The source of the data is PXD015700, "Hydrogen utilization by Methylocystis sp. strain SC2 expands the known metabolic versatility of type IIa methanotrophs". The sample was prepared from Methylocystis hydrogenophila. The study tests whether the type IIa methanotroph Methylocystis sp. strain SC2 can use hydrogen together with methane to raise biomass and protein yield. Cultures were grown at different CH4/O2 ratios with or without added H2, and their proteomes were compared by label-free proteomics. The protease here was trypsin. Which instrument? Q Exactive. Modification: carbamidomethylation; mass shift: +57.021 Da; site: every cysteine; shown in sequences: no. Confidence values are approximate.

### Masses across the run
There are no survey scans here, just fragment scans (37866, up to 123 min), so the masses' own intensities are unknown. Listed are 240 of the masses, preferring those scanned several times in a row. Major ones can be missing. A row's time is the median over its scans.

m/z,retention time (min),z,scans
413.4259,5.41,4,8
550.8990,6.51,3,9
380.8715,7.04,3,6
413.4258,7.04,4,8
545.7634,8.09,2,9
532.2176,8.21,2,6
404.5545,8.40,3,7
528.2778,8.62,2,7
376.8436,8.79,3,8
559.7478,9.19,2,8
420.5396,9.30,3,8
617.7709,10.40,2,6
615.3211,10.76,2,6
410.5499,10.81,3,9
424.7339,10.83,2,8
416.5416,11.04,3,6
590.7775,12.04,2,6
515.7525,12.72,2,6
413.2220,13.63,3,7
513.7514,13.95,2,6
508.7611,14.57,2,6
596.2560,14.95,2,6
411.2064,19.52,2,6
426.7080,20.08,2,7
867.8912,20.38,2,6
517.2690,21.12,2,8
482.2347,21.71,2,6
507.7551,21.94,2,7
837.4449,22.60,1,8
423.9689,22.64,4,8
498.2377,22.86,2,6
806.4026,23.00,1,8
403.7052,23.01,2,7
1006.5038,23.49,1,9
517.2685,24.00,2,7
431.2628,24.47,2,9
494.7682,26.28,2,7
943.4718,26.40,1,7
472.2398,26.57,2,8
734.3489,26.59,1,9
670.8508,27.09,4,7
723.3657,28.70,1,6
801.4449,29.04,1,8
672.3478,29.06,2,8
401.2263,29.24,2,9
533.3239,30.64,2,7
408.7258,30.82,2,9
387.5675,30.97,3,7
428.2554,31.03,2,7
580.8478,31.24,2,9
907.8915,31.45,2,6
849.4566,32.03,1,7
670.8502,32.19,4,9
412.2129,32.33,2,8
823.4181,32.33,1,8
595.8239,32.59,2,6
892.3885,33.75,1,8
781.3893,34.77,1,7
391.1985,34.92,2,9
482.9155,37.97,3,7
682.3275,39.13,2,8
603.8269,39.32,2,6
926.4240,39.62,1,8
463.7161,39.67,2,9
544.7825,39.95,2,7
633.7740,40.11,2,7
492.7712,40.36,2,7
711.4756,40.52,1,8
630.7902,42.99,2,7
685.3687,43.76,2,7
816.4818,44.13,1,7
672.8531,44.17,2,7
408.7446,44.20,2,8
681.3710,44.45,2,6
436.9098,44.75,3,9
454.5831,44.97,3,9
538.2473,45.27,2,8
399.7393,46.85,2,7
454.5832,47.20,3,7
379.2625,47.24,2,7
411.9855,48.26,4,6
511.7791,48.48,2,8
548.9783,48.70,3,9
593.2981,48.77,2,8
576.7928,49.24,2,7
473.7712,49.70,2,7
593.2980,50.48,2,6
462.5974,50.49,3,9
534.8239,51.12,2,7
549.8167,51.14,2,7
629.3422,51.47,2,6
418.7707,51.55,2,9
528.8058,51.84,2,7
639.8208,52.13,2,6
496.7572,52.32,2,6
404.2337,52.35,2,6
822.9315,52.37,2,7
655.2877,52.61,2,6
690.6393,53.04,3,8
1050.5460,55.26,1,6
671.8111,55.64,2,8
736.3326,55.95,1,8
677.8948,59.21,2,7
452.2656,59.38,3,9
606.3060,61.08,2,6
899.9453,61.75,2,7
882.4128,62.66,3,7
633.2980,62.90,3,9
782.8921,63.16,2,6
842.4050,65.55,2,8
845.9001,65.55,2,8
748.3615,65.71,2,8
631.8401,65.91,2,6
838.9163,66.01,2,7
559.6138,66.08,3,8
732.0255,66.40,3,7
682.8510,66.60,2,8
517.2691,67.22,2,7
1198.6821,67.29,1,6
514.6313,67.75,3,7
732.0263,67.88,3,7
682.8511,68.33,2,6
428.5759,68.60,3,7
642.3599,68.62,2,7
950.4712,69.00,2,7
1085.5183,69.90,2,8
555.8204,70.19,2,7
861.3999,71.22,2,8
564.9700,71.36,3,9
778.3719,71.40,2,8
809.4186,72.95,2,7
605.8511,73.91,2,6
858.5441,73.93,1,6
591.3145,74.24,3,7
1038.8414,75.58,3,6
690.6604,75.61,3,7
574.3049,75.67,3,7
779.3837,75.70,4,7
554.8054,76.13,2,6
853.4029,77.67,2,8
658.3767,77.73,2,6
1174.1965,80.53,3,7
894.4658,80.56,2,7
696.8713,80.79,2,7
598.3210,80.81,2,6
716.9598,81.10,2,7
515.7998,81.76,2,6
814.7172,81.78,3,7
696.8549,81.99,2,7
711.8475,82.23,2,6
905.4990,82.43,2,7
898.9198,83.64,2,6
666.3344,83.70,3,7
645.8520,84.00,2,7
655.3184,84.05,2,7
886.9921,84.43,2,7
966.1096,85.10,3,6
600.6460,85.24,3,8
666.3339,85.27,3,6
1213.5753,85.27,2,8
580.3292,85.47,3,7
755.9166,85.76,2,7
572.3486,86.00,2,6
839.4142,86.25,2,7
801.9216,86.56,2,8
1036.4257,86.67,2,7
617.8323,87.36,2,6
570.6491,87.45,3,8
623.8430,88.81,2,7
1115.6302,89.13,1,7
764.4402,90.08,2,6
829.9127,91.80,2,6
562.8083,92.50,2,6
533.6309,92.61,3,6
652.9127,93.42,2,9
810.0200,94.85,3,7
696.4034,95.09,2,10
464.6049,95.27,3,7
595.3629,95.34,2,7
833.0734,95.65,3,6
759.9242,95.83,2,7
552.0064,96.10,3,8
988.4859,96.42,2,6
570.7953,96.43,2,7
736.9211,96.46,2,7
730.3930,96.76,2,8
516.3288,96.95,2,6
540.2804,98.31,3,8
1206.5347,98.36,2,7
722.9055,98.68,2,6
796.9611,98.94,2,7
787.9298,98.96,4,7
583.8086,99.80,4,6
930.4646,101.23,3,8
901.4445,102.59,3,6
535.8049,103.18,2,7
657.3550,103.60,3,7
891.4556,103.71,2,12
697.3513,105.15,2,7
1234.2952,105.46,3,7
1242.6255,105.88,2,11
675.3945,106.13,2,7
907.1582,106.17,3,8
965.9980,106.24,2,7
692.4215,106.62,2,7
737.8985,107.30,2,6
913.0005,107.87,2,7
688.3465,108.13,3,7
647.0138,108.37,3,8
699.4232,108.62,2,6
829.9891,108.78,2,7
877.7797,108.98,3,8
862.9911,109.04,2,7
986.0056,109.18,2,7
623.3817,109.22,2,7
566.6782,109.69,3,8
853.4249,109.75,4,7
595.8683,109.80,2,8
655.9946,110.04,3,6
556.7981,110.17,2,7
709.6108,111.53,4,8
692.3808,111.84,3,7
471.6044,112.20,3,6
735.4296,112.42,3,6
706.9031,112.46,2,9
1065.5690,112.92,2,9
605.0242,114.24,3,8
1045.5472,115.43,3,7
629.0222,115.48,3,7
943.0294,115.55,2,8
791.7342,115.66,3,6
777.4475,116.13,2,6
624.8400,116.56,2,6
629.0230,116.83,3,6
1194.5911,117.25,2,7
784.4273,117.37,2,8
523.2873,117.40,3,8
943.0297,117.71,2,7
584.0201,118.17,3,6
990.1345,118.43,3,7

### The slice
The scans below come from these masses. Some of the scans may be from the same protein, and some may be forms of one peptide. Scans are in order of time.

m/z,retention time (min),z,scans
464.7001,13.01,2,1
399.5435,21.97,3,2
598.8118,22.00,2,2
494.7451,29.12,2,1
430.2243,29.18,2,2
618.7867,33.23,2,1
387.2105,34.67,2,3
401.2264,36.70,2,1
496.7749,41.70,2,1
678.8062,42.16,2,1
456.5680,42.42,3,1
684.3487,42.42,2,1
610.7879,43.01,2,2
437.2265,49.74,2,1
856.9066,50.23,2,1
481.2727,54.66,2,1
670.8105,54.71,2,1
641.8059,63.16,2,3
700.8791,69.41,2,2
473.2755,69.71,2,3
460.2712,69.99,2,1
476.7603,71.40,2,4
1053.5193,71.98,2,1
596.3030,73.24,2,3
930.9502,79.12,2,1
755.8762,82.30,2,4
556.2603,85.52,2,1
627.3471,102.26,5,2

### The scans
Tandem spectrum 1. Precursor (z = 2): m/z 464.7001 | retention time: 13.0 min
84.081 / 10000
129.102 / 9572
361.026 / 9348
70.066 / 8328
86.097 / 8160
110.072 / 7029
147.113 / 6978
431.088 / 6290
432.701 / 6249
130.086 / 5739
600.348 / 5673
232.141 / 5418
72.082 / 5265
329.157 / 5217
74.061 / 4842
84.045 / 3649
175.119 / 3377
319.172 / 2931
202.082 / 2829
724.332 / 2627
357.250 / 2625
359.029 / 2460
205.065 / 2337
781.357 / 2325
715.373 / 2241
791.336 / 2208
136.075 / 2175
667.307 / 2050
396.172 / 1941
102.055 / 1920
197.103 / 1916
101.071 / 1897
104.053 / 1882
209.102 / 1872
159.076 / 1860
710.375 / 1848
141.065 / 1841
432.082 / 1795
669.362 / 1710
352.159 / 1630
Best candidate: M[Oxidation]GGGGSFGSR
Estimated confidence: 90%
Annotation: 175.12 y1 +R; 319.17 y3 +GS; 667.31 y7; 724.33 y8 +G; 781.36 y9 +G; 205.07 b2 +M[Oxidation]G; 141.07 b2-CH4SO; 432.70 prec-CH4SO 2+; 104.05 Imm-M

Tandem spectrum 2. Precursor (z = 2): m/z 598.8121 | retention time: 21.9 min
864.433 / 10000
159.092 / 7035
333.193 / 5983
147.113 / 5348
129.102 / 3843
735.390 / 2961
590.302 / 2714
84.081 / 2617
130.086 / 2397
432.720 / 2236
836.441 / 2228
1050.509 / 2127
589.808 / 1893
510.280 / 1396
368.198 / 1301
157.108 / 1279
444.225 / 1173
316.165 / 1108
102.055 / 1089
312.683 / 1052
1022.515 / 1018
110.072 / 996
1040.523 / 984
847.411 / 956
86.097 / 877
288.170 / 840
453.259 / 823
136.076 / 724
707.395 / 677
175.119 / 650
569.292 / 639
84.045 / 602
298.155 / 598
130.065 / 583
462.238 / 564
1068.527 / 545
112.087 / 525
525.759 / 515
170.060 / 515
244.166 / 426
Best candidate: RPAGAGPQEWK
Estimated confidence: 99%
Annotation: 147.11 y1 +K; 333.19 y2 +W; 462.24 y3 +E; 590.30 y4 +Q; 1040.52 y10; 453.26 b5; 510.28 b6 +G; 735.39 b8 +PQ; 368.20 b8 2+; 864.43 b9 +E; 432.72 b9 2+; 1050.51 b10 +W; 525.76 b10 2+; 129.10 y1-H2O; 130.09 y1-NH3; 316.17 y2-NH3; 444.23 y3-H2O; 1022.52 y10-H2O; 847.41 b9-NH3; 707.40 a8; 836.44 a9; 589.81 prec-H2O 2+; 84.05 Imm-E-H2O; 84.08 Imm-K-NH3; 102.06 Imm-E; 112.09 Imm-R-NH3; 159.09 Imm-W

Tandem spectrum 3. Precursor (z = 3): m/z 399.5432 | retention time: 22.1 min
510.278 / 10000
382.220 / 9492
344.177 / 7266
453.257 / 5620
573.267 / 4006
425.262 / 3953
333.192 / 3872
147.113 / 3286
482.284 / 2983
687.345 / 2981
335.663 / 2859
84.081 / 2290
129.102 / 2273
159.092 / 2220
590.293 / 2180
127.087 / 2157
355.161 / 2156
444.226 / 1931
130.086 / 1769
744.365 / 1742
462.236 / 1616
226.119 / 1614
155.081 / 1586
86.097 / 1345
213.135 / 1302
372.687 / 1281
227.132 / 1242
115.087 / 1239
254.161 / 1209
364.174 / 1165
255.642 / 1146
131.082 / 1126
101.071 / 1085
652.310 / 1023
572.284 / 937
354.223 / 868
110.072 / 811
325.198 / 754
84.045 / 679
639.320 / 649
Same neutral mass as scan 2, at another charge and at about the same time. Shared peaks include scan 2's b5, b6, y1, y2, y3 and y4.
Best candidate: RPAGAGPQEWK
Estimated confidence: 99%
Annotation: 147.11 y1 +K; 333.19 y2 +W; 462.24 y3 +E; 590.29 y4 +Q; 687.35 y5 +P; 344.18 y5 2+; 744.37 y6 +G; 372.69 y6 2+; 254.16 b2 +RP; 325.20 b3 +A; 382.22 b4 +G; 453.26 b5 +A; 227.13 b5 2+; 510.28 b6 +G; 255.64 b6 2+; 129.10 y1-H2O; 130.09 y1-NH3; 444.23 y3-H2O; 572.28 y4-H2O; 573.27 y4-NH3; 335.66 y5-NH3 2+; 364.17 y6-NH3 2+; 354.22 a4; 425.26 a5; 482.28 a6; 127.09 int. GP-CO; 155.08 int. GP; 226.12 int. PQ; 355.16 int. PQE; 84.05 Imm-E-H2O; 84.08 Imm-K-NH3; 101.07 Imm-Q; 159.09 Imm-W

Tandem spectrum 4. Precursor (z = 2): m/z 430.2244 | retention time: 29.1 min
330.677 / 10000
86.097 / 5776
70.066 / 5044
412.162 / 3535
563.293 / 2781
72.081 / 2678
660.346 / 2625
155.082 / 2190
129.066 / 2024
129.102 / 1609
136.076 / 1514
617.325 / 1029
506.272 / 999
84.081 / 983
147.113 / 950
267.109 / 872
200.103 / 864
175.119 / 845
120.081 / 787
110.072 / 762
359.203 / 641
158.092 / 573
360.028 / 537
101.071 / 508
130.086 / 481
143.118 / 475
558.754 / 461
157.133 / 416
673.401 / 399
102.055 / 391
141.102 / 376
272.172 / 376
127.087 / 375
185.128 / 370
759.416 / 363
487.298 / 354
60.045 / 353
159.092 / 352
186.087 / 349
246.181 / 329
Best candidate: none found

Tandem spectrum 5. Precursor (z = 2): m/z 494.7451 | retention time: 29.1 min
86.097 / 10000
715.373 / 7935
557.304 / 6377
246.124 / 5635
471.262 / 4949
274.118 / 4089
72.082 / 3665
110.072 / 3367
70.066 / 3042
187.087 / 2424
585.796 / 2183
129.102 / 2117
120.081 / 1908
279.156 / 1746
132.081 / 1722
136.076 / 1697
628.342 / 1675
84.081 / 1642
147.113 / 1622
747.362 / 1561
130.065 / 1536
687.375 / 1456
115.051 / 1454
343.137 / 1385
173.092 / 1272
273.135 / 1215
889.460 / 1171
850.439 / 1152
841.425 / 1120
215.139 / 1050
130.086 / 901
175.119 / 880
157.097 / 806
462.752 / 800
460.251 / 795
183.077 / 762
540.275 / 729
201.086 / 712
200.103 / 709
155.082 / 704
Best candidate: SWSAPPSTR
Estimated confidence: 99%
Annotation: 175.12 y1 +R; 460.25 y4 +PST; 557.30 y5 +P; 279.16 y5 2+; 628.34 y6 +A; 715.37 y7 +S; 274.12 b2 +SW; 540.28 y5-NH3; 343.14 b3-H2O; 246.12 a2; 70.07 Imm-P

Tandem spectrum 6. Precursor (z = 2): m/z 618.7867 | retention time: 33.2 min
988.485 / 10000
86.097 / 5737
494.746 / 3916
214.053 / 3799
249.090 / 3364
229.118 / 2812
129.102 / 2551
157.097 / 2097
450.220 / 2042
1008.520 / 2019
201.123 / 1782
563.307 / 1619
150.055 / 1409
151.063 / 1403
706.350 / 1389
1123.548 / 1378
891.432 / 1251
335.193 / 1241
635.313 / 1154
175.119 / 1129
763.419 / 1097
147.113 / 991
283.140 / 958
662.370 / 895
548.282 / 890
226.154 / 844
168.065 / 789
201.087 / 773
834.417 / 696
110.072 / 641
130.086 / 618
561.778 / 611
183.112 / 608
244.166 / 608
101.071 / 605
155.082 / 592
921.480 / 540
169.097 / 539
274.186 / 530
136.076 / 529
Best candidate: TM[Oxidation]PGQASPFER
Estimated confidence: 99%
Annotation: 175.12 y1 +R; 548.28 y4 +PFE; 635.31 y5 +S; 706.35 y6 +A; 834.42 y7 +Q; 891.43 y8 +G; 988.49 y9 +P; 494.75 y9 2+; 249.09 b2 +TM[Oxidation]; 283.14 int. PGQ; 101.07 Imm-Q

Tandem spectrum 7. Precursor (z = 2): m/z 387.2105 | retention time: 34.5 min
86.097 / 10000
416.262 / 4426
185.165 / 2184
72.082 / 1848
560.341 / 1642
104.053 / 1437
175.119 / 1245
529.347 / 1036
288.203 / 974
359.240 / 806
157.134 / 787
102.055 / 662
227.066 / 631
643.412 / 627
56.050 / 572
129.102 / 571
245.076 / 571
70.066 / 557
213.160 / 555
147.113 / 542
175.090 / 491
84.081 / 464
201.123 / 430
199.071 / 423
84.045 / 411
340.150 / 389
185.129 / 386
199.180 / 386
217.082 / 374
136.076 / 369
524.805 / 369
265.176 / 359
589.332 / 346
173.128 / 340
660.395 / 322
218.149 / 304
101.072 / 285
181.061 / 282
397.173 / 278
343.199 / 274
Best candidate: EDLGALR
Estimated confidence: 90%
Annotation: 175.12 y1 +R; 288.20 y2 +L; 359.24 y3 +A; 416.26 y4 +G; 529.35 y5 +L; 265.18 y5 2+; 245.08 b2 +ED; 227.07 b2-H2O; 340.15 b3-H2O; 397.17 b4-H2O; 102.06 a1; 217.08 a2; 157.13 int. AL-CO; 185.13 int. AL; 84.05 Imm-E-H2O; 86.10 Imm-L/I

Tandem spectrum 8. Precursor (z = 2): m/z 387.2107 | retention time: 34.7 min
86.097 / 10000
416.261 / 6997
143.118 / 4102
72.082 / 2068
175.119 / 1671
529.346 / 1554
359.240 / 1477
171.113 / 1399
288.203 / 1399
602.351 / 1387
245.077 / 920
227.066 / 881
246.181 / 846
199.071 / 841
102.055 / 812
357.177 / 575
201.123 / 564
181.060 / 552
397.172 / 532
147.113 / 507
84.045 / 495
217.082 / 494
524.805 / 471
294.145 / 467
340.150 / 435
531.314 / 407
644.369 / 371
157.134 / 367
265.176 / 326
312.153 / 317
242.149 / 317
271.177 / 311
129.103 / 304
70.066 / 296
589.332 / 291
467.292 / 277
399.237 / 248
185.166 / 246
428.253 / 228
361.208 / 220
Same precursor as scan 7 and at about the same time. Recurring here: that scan's b2, y1, y2, y3, y4, y5 and y5 2+.
Best candidate: EDLGALR
Estimated confidence: 98%
Annotation: 175.12 y1 +R; 288.20 y2 +L; 359.24 y3 +A; 416.26 y4 +G; 529.35 y5 +L; 265.18 y5 2+; 644.37 y6 +D; 245.08 b2 +ED; 271.18 y2-NH3; 399.24 y4-NH3; 227.07 b2-H2O; 340.15 b3-H2O; 397.17 b4-H2O; 102.06 a1; 217.08 a2; 143.12 int. LG-CO; 171.11 int. LG; 242.15 int. LGA; 357.18 int. DLGA; 84.05 Imm-E-H2O; 86.10 Imm-L/I

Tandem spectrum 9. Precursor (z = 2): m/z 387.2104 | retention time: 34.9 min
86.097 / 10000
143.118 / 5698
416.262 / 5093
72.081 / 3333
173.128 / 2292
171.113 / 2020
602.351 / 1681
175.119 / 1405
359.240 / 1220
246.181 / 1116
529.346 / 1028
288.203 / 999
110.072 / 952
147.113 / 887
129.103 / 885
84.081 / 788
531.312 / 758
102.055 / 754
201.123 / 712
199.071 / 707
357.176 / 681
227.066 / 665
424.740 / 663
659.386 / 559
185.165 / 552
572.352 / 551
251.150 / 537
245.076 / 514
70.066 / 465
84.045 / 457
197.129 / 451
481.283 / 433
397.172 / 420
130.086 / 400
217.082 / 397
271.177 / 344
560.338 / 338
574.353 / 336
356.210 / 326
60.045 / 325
The same precursor as scan 7 and at about the same time. The peaks in common include scan 7's b2, y1, y2, y3, y4 and y5.
Best candidate: EDLGALR
Estimated confidence: 95%
Annotation: 175.12 y1 +R; 288.20 y2 +L; 359.24 y3 +A; 416.26 y4 +G; 529.35 y5 +L; 245.08 b2 +ED; 271.18 y2-NH3; 227.07 b2-H2O; 397.17 b4-H2O; 102.06 a1; 217.08 a2; 143.12 int. LG-CO; 171.11 int. LG; 357.18 int. DLGA; 84.05 Imm-E-H2O; 86.10 Imm-L/I

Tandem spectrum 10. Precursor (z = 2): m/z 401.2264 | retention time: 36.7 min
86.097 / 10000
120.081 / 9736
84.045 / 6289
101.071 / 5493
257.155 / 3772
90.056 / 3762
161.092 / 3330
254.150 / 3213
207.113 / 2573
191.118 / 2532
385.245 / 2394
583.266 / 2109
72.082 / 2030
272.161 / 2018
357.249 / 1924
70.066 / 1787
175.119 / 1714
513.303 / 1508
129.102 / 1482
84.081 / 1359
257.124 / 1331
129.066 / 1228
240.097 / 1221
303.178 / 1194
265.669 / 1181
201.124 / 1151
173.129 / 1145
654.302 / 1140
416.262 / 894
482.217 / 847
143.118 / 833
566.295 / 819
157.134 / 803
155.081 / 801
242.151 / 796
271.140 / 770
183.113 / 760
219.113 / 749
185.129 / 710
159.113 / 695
Best candidate: LSAIQQAA
Estimated confidence: 99%
Annotation: 90.06 y1 +A; 161.09 y2 +A; 201.12 b2 +LS; 272.16 b3 +A; 385.25 b4 +I; 513.30 b5 +Q; 271.14 y3-H2O; 183.11 b2-H2O; 254.15 b3-H2O; 173.13 a2; 357.25 a4; 84.05 Imm-Q-NH3; 86.10 Imm-L/I; 101.07 Imm-Q

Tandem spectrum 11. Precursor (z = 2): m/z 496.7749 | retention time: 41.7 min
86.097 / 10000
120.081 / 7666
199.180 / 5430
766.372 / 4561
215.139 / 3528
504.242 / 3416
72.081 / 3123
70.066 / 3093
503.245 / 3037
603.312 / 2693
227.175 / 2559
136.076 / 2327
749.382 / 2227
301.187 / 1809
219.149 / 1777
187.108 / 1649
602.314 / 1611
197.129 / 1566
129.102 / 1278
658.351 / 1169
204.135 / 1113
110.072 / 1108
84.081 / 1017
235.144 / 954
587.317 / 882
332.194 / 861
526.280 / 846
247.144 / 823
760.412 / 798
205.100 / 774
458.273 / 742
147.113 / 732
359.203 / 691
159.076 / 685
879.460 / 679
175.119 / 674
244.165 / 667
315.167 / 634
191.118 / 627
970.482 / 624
Best candidate: ILYVGDQGK
Estimated confidence: 50%
Alternative assignments: LLYVGDQGK 50%
Mass alone cannot separate the I and L versions.
Annotation (first sequence): 147.11 y1 +K; 204.14 y2 +G; 332.19 y3 +Q; 504.24 y5 +GD; 603.31 y6 +V; 766.37 y7 +Y; 879.46 y8 +L; 227.18 b2 +IL; 129.10 y1-H2O; 187.11 y2-NH3; 315.17 y3-NH3; 199.18 a2; 72.08 Imm-V; 84.08 Imm-K-NH3; 86.10 Imm-L/I; 136.08 Imm-Y

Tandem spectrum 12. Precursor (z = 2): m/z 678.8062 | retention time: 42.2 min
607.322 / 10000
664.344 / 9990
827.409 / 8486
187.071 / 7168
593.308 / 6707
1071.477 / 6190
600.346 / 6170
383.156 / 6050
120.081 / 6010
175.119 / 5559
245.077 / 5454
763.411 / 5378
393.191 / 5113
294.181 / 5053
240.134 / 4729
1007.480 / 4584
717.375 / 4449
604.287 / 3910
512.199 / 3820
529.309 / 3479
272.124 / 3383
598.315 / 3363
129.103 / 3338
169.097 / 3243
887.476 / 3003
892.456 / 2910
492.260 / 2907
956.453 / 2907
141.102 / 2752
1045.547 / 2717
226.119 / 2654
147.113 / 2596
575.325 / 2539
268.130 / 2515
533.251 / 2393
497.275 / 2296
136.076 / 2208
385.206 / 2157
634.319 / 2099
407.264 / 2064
Best candidate: EGVDEYATVAM[Oxidation]R
Estimated confidence: 99%
Annotation: 175.12 y1 +R; 393.19 y3 +AM[Oxidation]; 492.26 y4 +V; 593.31 y5 +T; 664.34 y6 +A; 827.41 y7 +Y; 956.45 y8 +E; 1071.48 y9 +D; 187.07 b2 +EG; 529.31 y5-CH4SO; 600.35 y6-CH4SO; 763.41 y7-CH4SO; 892.46 y8-CH4SO; 1007.48 y9-CH4SO; 268.13 b3-H2O; 383.16 b4-H2O; 512.20 b5-H2O; 245.08 int. DE; 272.12 int. GVD; 136.08 Imm-Y
Apparently also in the isolation window: AAPAGTGIIAGGPM[Oxidation]R (2+, m/z 678.36): 240.13 b3; 533.25 y5; 604.29 y6; 717.38 y7; 887.48 y9; 1045.55 y11

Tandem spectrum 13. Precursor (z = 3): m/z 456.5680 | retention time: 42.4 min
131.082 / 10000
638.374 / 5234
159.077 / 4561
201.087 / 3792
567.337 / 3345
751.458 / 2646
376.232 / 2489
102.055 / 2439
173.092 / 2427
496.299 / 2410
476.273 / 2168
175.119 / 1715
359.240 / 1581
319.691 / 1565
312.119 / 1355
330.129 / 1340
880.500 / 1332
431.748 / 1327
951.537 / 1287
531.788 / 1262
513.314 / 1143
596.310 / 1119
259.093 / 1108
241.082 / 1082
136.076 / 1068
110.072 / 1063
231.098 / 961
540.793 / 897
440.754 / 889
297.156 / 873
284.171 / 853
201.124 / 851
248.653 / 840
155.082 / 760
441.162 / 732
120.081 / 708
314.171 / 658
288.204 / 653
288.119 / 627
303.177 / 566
Best candidate: SAEEAELAAHAIR
Estimated confidence: 99%
Annotation: 175.12 y1 +R; 288.20 y2 +I; 359.24 y3 +A; 496.30 y4 +H; 248.65 y4 2+; 567.34 y5 +A; 284.17 y5 2+; 638.37 y6 +A; 319.69 y6 2+; 751.46 y7 +L; 376.23 y7 2+; 880.50 y8 +E; 440.75 y8 2+; 951.54 y9 +A; 476.27 y9 2+; 540.79 y10 2+ +E; 159.08 b2 +SA; 288.12 b3 +E; 431.75 y8-H2O 2+; 531.79 y10-H2O 2+; 596.31 y11-H2O 2+; 131.08 a2; 173.09 int. AE-CO; 201.09 int. AE; 231.10 int. EE-CO; 241.08 int. EE-H2O; 259.09 int. EE; 312.12 int. AEE-H2O; 314.17 int. AEL; 330.13 int. AEE; 102.06 Imm-E; 110.07 Imm-H

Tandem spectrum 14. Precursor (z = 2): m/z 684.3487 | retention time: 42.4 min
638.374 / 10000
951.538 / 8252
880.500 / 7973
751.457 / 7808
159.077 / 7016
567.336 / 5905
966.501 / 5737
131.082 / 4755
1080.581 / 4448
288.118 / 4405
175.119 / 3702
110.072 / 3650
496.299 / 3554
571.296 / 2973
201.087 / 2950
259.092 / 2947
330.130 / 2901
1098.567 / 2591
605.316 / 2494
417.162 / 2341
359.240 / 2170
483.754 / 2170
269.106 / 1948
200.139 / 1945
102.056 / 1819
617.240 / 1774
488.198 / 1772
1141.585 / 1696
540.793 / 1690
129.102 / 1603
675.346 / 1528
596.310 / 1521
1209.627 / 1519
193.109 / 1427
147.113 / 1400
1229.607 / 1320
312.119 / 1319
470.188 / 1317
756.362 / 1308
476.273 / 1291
The same neutral mass as scan 13, at another charge and at about the same time. The peaks in common include that scan's y4, y5, y6, y7, y8, y9, y9 2+ and y10 2+.
Best candidate: SAEEAELAAHAIR
Estimated confidence: 99%
Annotation: 175.12 y1 +R; 359.24 y3 +AI; 496.30 y4 +H; 567.34 y5 +A; 638.37 y6 +A; 751.46 y7 +L; 880.50 y8 +E; 951.54 y9 +A; 476.27 y9 2+; 1080.58 y10 +E; 540.79 y10 2+; 1209.63 y11 +E; 605.32 y11 2+; 159.08 b2 +SA; 288.12 b3 +E; 417.16 b4 +E; 488.20 b5 +A; 617.24 b6 +E; 596.31 y11-H2O 2+; 470.19 b5-H2O; 131.08 a2; 675.35 prec-H2O 2+; 201.09 int. AE; 259.09 int. EE; 312.12 int. AEE-H2O; 330.13 int. AEE; 102.06 Imm-E; 110.07 Imm-H

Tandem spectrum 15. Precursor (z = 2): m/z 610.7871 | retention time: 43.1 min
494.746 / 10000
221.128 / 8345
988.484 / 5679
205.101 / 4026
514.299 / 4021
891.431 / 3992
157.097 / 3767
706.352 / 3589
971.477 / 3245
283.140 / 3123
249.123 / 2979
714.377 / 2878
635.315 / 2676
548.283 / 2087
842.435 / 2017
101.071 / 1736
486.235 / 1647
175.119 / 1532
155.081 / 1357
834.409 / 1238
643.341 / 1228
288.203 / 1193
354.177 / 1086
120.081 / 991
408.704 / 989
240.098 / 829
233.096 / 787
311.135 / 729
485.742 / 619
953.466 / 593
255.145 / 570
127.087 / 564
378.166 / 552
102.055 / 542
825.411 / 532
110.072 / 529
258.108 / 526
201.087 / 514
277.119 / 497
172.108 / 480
Compared with scan 6, this peptide measures about 16.00 Da lighter. The peaks in common include that scan's y1, y4, y5, y6, y7, y8, y9 and y9 2+. Shifted by that mass: scan 6's b2 to 233.10.
Best candidate: TMPGQASPFER
Estimated confidence: 99%
Annotation: 175.12 y1 +R; 548.28 y4 +PFE; 635.32 y5 +S; 706.35 y6 +A; 834.41 y7 +Q; 891.43 y8 +G; 988.48 y9 +P; 494.75 y9 2+; 233.10 b2 +TM; 408.70 y7-H2O 2+; 485.74 y9-H2O 2+; 486.24 y9-NH3 2+; 205.10 a2; 127.09 int. PG-CO; 155.08 int. PG; 277.12 int. FE; 283.14 int. PGQ; 354.18 int. PGQA; 101.07 Imm-Q; 102.06 Imm-E; 120.08 Imm-F
Apparently also in the isolation window: TFEQAEPELR (2+, m/z 610.30): 249.12 b2; 288.20 y2; 378.17 b3; 514.30 y4; 643.34 y5; 714.38 y6; 842.44 y7; 971.48 y8

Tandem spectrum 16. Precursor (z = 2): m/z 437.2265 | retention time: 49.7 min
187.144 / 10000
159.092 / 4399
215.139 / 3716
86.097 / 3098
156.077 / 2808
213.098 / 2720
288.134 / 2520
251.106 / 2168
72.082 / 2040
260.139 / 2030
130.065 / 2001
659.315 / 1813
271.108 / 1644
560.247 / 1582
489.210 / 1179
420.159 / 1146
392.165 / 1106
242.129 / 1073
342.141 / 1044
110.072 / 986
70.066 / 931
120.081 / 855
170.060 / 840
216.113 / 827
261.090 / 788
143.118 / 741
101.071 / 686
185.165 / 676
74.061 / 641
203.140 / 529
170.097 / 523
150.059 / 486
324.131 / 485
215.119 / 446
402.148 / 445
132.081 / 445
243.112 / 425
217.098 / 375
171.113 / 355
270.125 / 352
Best candidate: not identified

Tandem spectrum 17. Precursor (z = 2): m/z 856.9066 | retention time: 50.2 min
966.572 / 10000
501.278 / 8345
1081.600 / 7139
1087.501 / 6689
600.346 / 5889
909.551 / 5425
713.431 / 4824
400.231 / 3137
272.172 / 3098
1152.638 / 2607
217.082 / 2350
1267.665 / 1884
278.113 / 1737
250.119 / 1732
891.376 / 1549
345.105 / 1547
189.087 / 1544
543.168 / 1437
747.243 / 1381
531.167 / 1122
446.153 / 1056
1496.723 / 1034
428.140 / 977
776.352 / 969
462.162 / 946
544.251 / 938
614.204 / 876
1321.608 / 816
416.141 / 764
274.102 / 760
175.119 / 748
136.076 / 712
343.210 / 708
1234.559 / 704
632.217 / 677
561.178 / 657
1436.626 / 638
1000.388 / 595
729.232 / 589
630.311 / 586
Best candidate: SEGGDDADGPVLVTGAPR
Estimated confidence: 99%
Annotation: 175.12 y1 +R; 272.17 y2 +P; 343.21 y3 +A; 400.23 y4 +G; 501.28 y5 +T; 600.35 y6 +V; 713.43 y7 +L; 909.55 y9 +PV; 966.57 y10 +G; 1081.60 y11 +D; 1152.64 y12 +A; 1267.67 y13 +D; 1496.72 y16 +GGD; 217.08 b2 +SE; 274.10 b3 +G; 446.15 b5 +GD; 561.18 b6 +D; 632.22 b7 +A; 747.24 b8 +D; 1000.39 b11 +GPV; 428.14 b5-H2O; 543.17 b6-H2O; 614.20 b7-H2O; 729.23 b8-H2O; 189.09 a2; 345.11 int. GGDD

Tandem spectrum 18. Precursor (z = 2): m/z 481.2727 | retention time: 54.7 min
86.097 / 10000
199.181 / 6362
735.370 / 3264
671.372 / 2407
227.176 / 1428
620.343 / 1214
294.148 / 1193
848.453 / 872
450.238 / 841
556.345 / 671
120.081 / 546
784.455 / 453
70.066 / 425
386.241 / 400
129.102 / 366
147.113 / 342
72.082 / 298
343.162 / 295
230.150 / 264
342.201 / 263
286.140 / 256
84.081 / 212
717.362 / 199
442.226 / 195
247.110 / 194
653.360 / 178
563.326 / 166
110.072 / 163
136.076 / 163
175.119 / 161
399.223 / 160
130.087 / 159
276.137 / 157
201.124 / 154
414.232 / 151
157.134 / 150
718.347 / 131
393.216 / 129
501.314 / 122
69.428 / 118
Best candidate: LLDGLGVM[Oxidation]K
Estimated confidence: 99%
Annotation: 147.11 y1 +K; 294.15 y2 +M[Oxidation]; 393.22 y3 +V; 450.24 y4 +G; 563.33 y5 +L; 620.34 y6 +G; 735.37 y7 +D; 848.45 y8 +L; 227.18 b2 +LL; 342.20 b3 +D; 399.22 b4 +G; 129.10 y1-H2O; 130.09 y1-NH3; 230.15 y2-CH4SO; 276.14 y2-H2O; 386.24 y4-CH4SO; 556.35 y6-CH4SO; 671.37 y7-CH4SO; 717.36 y7-H2O; 718.35 y7-NH3; 784.46 y8-CH4SO; 199.18 a2; 247.11 int. VM[Oxidation]; 286.14 int. LDG; 343.16 int. DGLG; 72.08 Imm-V; 84.08 Imm-K-NH3; 86.10 Imm-L/I

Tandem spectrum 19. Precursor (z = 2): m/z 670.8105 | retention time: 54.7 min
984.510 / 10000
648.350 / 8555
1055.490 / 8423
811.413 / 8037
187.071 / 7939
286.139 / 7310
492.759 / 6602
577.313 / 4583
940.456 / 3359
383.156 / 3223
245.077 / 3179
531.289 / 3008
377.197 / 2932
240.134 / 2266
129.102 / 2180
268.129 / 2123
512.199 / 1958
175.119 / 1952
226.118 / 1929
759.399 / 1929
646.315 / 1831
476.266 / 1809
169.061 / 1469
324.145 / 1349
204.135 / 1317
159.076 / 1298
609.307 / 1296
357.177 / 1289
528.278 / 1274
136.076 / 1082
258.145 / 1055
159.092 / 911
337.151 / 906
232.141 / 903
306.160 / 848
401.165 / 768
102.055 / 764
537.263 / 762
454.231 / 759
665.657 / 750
Compared with scan 12, the neutral mass is about 15.99 Da lighter. Shared peaks include that scan's b2 and y1. Shifted by that mass: that scan's y3 to 377.20, y4 to 476.27, y5 to 577.31, y6 to 648.35, y7 to 811.41.
Best candidate: EGVDEYATVAMR
Estimated confidence: 99%
Annotation: 175.12 y1 +R; 306.16 y2 +M; 377.20 y3 +A; 476.27 y4 +V; 577.31 y5 +T; 648.35 y6 +A; 811.41 y7 +Y; 940.46 y8 +E; 1055.49 y9 +D; 187.07 b2 +EG; 286.14 b3 +V; 401.17 b4 +D; 169.06 b2-H2O; 268.13 b3-H2O; 383.16 b4-H2O; 512.20 b5-H2O; 102.06 a1; 159.08 a2; 258.15 a3; 245.08 int. DE; 136.08 Imm-Y

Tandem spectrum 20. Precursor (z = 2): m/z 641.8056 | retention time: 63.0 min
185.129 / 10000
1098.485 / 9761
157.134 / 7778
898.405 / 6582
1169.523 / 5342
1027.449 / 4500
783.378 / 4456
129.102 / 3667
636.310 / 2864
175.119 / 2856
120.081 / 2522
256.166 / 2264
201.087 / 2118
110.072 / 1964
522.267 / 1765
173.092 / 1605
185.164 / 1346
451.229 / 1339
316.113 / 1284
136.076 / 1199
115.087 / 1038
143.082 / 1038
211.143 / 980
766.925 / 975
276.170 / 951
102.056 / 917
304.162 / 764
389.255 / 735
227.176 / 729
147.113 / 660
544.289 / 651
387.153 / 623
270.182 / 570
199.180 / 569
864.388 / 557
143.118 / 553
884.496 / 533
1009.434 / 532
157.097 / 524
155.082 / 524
Best candidate: IAAEDFNAFER
Estimated confidence: 99%
Annotation: 175.12 y1 +R; 304.16 y2 +E; 451.23 y3 +F; 522.27 y4 +A; 636.31 y5 +N; 783.38 y6 +F; 898.41 y7 +D; 1027.45 y8 +E; 1098.49 y9 +A; 1169.52 y10 +A; 185.13 b2 +IA; 256.17 b3 +A; 1009.43 y8-H2O; 157.13 a2; 115.09 int. AA-CO; 143.08 int. AA; 173.09 int. AE-CO; 201.09 int. AE; 316.11 int. AED; 387.15 int. AAED; 102.06 Imm-E; 120.08 Imm-F

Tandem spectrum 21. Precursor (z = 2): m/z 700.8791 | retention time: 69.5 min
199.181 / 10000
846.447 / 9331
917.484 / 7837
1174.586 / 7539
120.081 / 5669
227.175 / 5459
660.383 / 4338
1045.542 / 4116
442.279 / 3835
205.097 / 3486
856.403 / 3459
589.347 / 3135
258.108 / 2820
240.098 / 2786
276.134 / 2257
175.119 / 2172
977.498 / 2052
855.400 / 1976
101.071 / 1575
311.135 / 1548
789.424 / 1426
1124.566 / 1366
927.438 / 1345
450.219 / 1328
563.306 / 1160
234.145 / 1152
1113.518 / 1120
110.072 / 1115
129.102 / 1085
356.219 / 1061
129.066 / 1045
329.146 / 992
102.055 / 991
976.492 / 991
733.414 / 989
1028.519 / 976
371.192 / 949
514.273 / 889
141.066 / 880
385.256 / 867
Best candidate: LIEQAGEAFGPLR
Estimated confidence: 99%
Annotation: 175.12 y1 +R; 385.26 y3 +PL; 442.28 y4 +G; 589.35 y5 +F; 660.38 y6 +A; 789.42 y7 +E; 846.45 y8 +G; 917.48 y9 +A; 1045.54 y10 +Q; 1174.59 y11 +E; 227.18 b2 +LI; 356.22 b3 +E; 1028.52 y10-NH3; 514.27 y10-H2O 2+; 199.18 a2; 129.07 int. AG; 205.10 int. FG; 240.10 int. EQ-H2O; 258.11 int. EQ; 276.13 int. AFG; 311.14 int. EQA-H2O; 329.15 int. EQA; 371.19 int. IEQ; 101.07 Imm-Q; 102.06 Imm-E; 120.08 Imm-F

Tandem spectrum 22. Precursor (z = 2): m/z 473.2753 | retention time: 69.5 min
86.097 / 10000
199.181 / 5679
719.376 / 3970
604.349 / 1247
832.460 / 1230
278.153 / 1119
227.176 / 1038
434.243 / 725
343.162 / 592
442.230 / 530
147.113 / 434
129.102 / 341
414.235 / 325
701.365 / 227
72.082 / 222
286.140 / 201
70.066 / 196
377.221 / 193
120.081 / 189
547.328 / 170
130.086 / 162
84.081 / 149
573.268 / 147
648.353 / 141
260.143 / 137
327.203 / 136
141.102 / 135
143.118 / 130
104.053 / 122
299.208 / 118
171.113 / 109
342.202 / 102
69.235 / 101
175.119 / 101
Relative to scan 18, this peptide measures about 15.99 Da lighter. Recurring here: that scan's b2, b3 and y1. Shifted by that mass: scan 18's y2 to 278.15, y3 to 377.22, y4 to 434.24, y5 to 547.33, y6 to 604.35.
Best candidate: LLDGLGVMK
Estimated confidence: 99%
Annotation: 147.11 y1 +K; 278.15 y2 +M; 377.22 y3 +V; 434.24 y4 +G; 547.33 y5 +L; 604.35 y6 +G; 719.38 y7 +D; 832.46 y8 +L; 227.18 b2 +LL; 342.20 b3 +D; 129.10 y1-H2O; 130.09 y1-NH3; 260.14 y2-H2O; 701.37 y7-H2O; 199.18 a2; 143.12 int. GL-CO; 171.11 int. GL; 286.14 int. LDG; 327.20 int. GLGV; 343.16 int. DGLG; 72.08 Imm-V; 84.08 Imm-K-NH3; 86.10 Imm-L/I; 104.05 Imm-M

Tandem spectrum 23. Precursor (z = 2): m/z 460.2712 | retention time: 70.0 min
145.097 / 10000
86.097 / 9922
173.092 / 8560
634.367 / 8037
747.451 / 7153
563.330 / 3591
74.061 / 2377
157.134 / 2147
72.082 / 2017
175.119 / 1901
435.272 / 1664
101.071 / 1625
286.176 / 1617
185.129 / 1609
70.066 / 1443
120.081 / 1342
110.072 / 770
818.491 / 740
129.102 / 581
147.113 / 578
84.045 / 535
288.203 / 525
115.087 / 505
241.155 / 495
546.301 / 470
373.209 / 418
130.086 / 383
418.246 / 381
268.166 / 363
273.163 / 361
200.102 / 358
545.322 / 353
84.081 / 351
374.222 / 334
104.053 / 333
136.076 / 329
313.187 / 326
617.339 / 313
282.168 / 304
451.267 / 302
Best candidate: TALAQFLR
Estimated confidence: 99%
Annotation: 175.12 y1 +R; 288.20 y2 +L; 435.27 y3 +F; 563.33 y4 +Q; 282.17 y4 2+; 634.37 y5 +A; 747.45 y6 +L; 818.49 y7 +A; 173.09 b2 +TA; 286.18 b3 +L; 418.25 y3-NH3; 545.32 y4-H2O; 546.30 y4-NH3; 617.34 y5-NH3; 268.17 b3-H2O; 74.06 a1; 145.10 a2; 451.27 prec-H2O 2+; 157.13 int. AL-CO; 185.13 int. AL; 200.10 int. AQ; 313.19 int. LAQ; 84.05 Imm-Q-NH3; 86.10 Imm-L/I; 101.07 Imm-Q; 120.08 Imm-F

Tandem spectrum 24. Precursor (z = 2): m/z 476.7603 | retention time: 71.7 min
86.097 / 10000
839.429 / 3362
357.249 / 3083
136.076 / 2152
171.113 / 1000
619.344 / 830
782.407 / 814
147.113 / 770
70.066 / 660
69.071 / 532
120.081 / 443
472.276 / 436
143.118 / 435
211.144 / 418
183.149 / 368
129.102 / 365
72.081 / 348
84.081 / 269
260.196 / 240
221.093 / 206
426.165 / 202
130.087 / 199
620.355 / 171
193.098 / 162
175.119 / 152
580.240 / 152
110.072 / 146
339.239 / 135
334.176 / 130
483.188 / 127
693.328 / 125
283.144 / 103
Best candidate: IGYFDPLK
Estimated confidence: 99%
Annotation: 147.11 y1 +K; 260.20 y2 +L; 357.25 y3 +P; 472.28 y4 +D; 619.34 y5 +F; 782.41 y6 +Y; 839.43 y7 +G; 171.11 b2 +IG; 334.18 b3 +Y; 693.33 b6 +FDP; 129.10 y1-H2O; 130.09 y1-NH3; 339.24 y3-H2O; 143.12 a2; 183.15 int. PL-CO; 193.10 int. GY-CO; 211.14 int. PL; 221.09 int. GY; 426.17 int. YFD; 483.19 int. GYFD; 70.07 Imm-P; 84.08 Imm-K-NH3; 86.10 Imm-L/I; 120.08 Imm-F; 136.08 Imm-Y

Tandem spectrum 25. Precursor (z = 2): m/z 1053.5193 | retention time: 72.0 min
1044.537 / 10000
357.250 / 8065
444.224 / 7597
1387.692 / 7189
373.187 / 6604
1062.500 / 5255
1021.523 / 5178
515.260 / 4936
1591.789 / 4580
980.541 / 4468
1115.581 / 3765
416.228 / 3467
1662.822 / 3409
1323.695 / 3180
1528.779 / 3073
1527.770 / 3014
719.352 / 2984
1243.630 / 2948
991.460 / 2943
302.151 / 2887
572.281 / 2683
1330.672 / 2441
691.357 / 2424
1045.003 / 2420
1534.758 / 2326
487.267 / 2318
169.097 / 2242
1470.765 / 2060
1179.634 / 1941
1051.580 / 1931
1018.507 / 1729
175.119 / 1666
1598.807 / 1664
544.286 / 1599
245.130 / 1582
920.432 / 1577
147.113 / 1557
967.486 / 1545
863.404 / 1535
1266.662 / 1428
Best candidate: APFGAAGFGSGASPEAAMATPIK
Estimated confidence: 98%
Annotation: 147.11 y1 +K; 357.25 y3 +PI; 1115.58 y11; 1243.63 y13 +GA; 1330.67 y14 +S; 1387.69 y15 +G; 1534.76 y16 +F; 1591.79 y17 +G; 1662.82 y18 +A; 169.10 b2 +AP; 373.19 b4 +FG; 444.22 b5 +A; 515.26 b6 +A; 572.28 b7 +G; 719.35 b8 +F; 863.40 b10 +GS; 920.43 b11 +G; 991.46 b12 +A; 416.23 a5; 487.27 a6; 544.29 a7; 691.36 a8; 1045.00 prec-NH3 2+; 245.13 int. PF; 302.15 int. PFG

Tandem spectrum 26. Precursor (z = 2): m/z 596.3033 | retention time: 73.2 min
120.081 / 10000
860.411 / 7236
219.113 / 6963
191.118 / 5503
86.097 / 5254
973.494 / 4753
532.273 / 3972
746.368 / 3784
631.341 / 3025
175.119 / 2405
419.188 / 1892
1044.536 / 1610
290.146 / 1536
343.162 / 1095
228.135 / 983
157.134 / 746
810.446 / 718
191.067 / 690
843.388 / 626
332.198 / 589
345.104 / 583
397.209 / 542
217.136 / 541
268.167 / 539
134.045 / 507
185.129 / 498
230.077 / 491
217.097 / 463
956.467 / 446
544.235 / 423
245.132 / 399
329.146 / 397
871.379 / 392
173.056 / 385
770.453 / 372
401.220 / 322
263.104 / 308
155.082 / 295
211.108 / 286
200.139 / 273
Best candidate: FALNDVIEDR
Estimated confidence: 99%
Annotation: 175.12 y1 +R; 290.15 y2 +D; 419.19 y3 +E; 532.27 y4 +I; 631.34 y5 +V; 746.37 y6 +D; 860.41 y7 +N; 973.49 y8 +L; 1044.54 y9 +A; 219.11 b2 +FA; 332.20 b3 +L; 843.39 y7-NH3; 956.47 y8-NH3; 544.24 b5-NH3; 191.12 a2; 157.13 int. AL-CO; 185.13 int. AL; 200.14 int. LN-CO; 228.14 int. LN; 230.08 int. ND; 329.15 int. NDV; 343.16 int. LND; 86.10 Imm-L/I; 120.08 Imm-F

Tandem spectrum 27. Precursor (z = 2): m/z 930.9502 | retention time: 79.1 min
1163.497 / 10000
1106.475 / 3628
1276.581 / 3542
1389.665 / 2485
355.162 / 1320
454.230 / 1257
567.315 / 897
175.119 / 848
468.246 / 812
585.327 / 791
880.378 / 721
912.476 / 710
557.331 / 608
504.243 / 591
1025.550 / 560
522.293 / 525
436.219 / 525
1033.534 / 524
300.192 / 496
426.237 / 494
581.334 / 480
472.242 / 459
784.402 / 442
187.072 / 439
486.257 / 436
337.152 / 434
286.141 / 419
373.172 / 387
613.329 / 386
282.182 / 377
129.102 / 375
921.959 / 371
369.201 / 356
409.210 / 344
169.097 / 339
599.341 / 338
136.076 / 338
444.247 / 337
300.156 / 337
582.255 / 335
Best candidate: no confident match

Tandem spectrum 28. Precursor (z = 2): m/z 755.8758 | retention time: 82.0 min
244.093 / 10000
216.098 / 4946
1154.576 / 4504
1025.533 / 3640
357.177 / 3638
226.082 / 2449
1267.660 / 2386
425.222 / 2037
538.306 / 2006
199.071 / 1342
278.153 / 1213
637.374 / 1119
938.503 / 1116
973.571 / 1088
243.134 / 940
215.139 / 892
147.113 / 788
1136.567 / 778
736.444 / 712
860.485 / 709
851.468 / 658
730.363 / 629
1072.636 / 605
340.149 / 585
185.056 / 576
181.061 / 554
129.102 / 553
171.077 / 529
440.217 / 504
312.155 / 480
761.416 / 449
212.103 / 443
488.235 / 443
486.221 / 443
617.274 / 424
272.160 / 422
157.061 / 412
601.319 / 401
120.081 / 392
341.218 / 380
Best candidate: none found

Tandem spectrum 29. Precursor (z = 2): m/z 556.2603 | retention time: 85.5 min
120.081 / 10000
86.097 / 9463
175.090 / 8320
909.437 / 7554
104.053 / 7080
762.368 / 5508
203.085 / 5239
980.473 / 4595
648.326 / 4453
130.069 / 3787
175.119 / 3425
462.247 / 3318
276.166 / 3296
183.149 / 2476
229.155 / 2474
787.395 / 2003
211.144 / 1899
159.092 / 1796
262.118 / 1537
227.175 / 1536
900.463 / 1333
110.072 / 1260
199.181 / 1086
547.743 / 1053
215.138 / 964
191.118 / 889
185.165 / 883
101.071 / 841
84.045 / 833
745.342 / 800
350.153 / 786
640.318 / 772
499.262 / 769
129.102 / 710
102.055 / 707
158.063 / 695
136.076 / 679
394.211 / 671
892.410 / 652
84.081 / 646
Best candidate: MAFNWWTR
Estimated confidence: 99%
Annotation: 175.12 y1 +R; 276.17 y2 +T; 462.25 y3 +W; 648.33 y4 +W; 762.37 y5 +N; 909.44 y6 +F; 980.47 y7 +A; 203.09 b2 +MA; 350.15 b3 +F; 745.34 y5-NH3; 892.41 y6-NH3; 175.09 a2; 547.74 prec-NH3 2+; 262.12 int. FN; 104.05 Imm-M; 120.08 Imm-F; 159.09 Imm-W

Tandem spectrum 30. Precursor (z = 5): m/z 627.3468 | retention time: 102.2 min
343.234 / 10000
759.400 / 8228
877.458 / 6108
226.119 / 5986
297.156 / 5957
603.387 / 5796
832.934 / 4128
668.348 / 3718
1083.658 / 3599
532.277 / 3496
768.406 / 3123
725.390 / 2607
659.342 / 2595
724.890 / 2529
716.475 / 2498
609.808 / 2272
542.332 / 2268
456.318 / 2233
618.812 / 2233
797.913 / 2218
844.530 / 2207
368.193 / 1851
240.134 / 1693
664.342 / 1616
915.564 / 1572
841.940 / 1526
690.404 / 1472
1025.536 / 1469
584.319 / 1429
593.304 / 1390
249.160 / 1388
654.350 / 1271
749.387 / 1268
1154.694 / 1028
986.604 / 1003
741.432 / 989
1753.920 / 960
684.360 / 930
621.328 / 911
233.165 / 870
Best candidate: no peptide assigned

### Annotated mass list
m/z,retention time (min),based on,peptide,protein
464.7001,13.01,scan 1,M[Oxidation]GGGGSFGSR,Tim44-like domain-containing protein (A0A3G8M2K7)
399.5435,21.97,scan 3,RPAGAGPQEWK,Tim44-like domain-containing protein (A0A3G8M2K7)
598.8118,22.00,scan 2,RPAGAGPQEWK,Tim44-like domain-containing protein (A0A3G8M2K7)
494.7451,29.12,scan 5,SWSAPPSTR,Tim44-like domain-containing protein (A0A3G8M2K7)
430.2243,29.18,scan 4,unassigned,-
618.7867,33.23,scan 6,TM[Oxidation]PGQASPFER,Tim44-like domain-containing protein (A0A3G8M2K7)
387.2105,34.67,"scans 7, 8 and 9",EDLGALR,Tim44-like domain-containing protein (A0A3G8M2K7)
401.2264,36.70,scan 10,LSAIQQAA,Tim44-like domain-containing protein (A0A3G8M2K7)
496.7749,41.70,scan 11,ILYVGDQGK (I or L uncertain),rRNA methylase (A0ABX6EDG4)
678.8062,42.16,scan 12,EGVDEYATVAM[Oxidation]R,Tim44-like domain-containing protein (A0A3G8M2K7)
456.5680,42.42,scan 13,SAEEAELAAHAIR,SDR family oxidoreductase (A0A3G8M6N4)
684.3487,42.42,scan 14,SAEEAELAAHAIR,SDR family oxidoreductase (A0A3G8M6N4)
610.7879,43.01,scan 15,TMPGQASPFER,Tim44-like domain-containing protein (A0A3G8M2K7)
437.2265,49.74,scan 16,unassigned,-
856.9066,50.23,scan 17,SEGGDDADGPVLVTGAPR,SDR family oxidoreductase (A0A3G8M6N4)
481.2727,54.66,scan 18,LLDGLGVM[Oxidation]K,rpsP
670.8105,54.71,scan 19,EGVDEYATVAMR,Tim44-like domain-containing protein (A0A3G8M2K7)
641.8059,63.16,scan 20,IAAEDFNAFER,Tim44-like domain-containing protein (A0A3G8M2K7)
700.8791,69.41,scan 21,LIEQAGEAFGPLR,SDR family oxidoreductase (A0A3G8M6N4)
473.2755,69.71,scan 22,LLDGLGVMK,rpsP
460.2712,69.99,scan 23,TALAQFLR,rRNA methylase (A0ABX6EDG4)
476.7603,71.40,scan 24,IGYFDPLK,rpsP
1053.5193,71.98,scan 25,APFGAAGFGSGASPEAAMATPIK,Tim44-like domain-containing protein (A0A3G8M2K7)
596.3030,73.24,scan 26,FALNDVIEDR,Tim44-like domain-containing protein (A0A3G8M2K7)
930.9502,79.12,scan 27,unassigned,-
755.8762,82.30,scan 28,unassigned,-
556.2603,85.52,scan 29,MAFNWWTR,Tim44-like domain-containing protein (A0A3G8M2K7)
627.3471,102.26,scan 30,unassigned,-

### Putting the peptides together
- Scans 1, 2, 3, 5, 6, 7, 8, 9, 10, 12, 15, 19, 20, 25, 26 and 29: 11 peptides of Tim44-like domain-containing protein (EHO51_05045, A0A3G8M2K7, Methylocystis rosea). These scans cover residues 32-41, 45-64, 141-148, 173-206, 218-224, 267-288 and 311-329 of its 329 residues.
- Scans 11 and 23: 2 peptides of rRNA methylase (F7D13_01020, A0ABX6EDG4, Methylocystis rosea). These scans cover residues 107-115 and 190-197 of its 222 residues.
- Scans 13, 14, 17 and 21: 3 peptides of SDR family oxidoreductase (EHO51_06820, A0A3G8M6N4, Methylocystis rosea). These scans cover residues 2-19, 44-56 and 78-90 of its 257 residues.
- Scans 18, 22 and 24: 2 peptides of Small ribosomal subunit protein bS16 (rpsP, A0A3G8M7C3, Methylocystis rosea). These scans cover residues 37-44 and 76-84 of its 119 residues.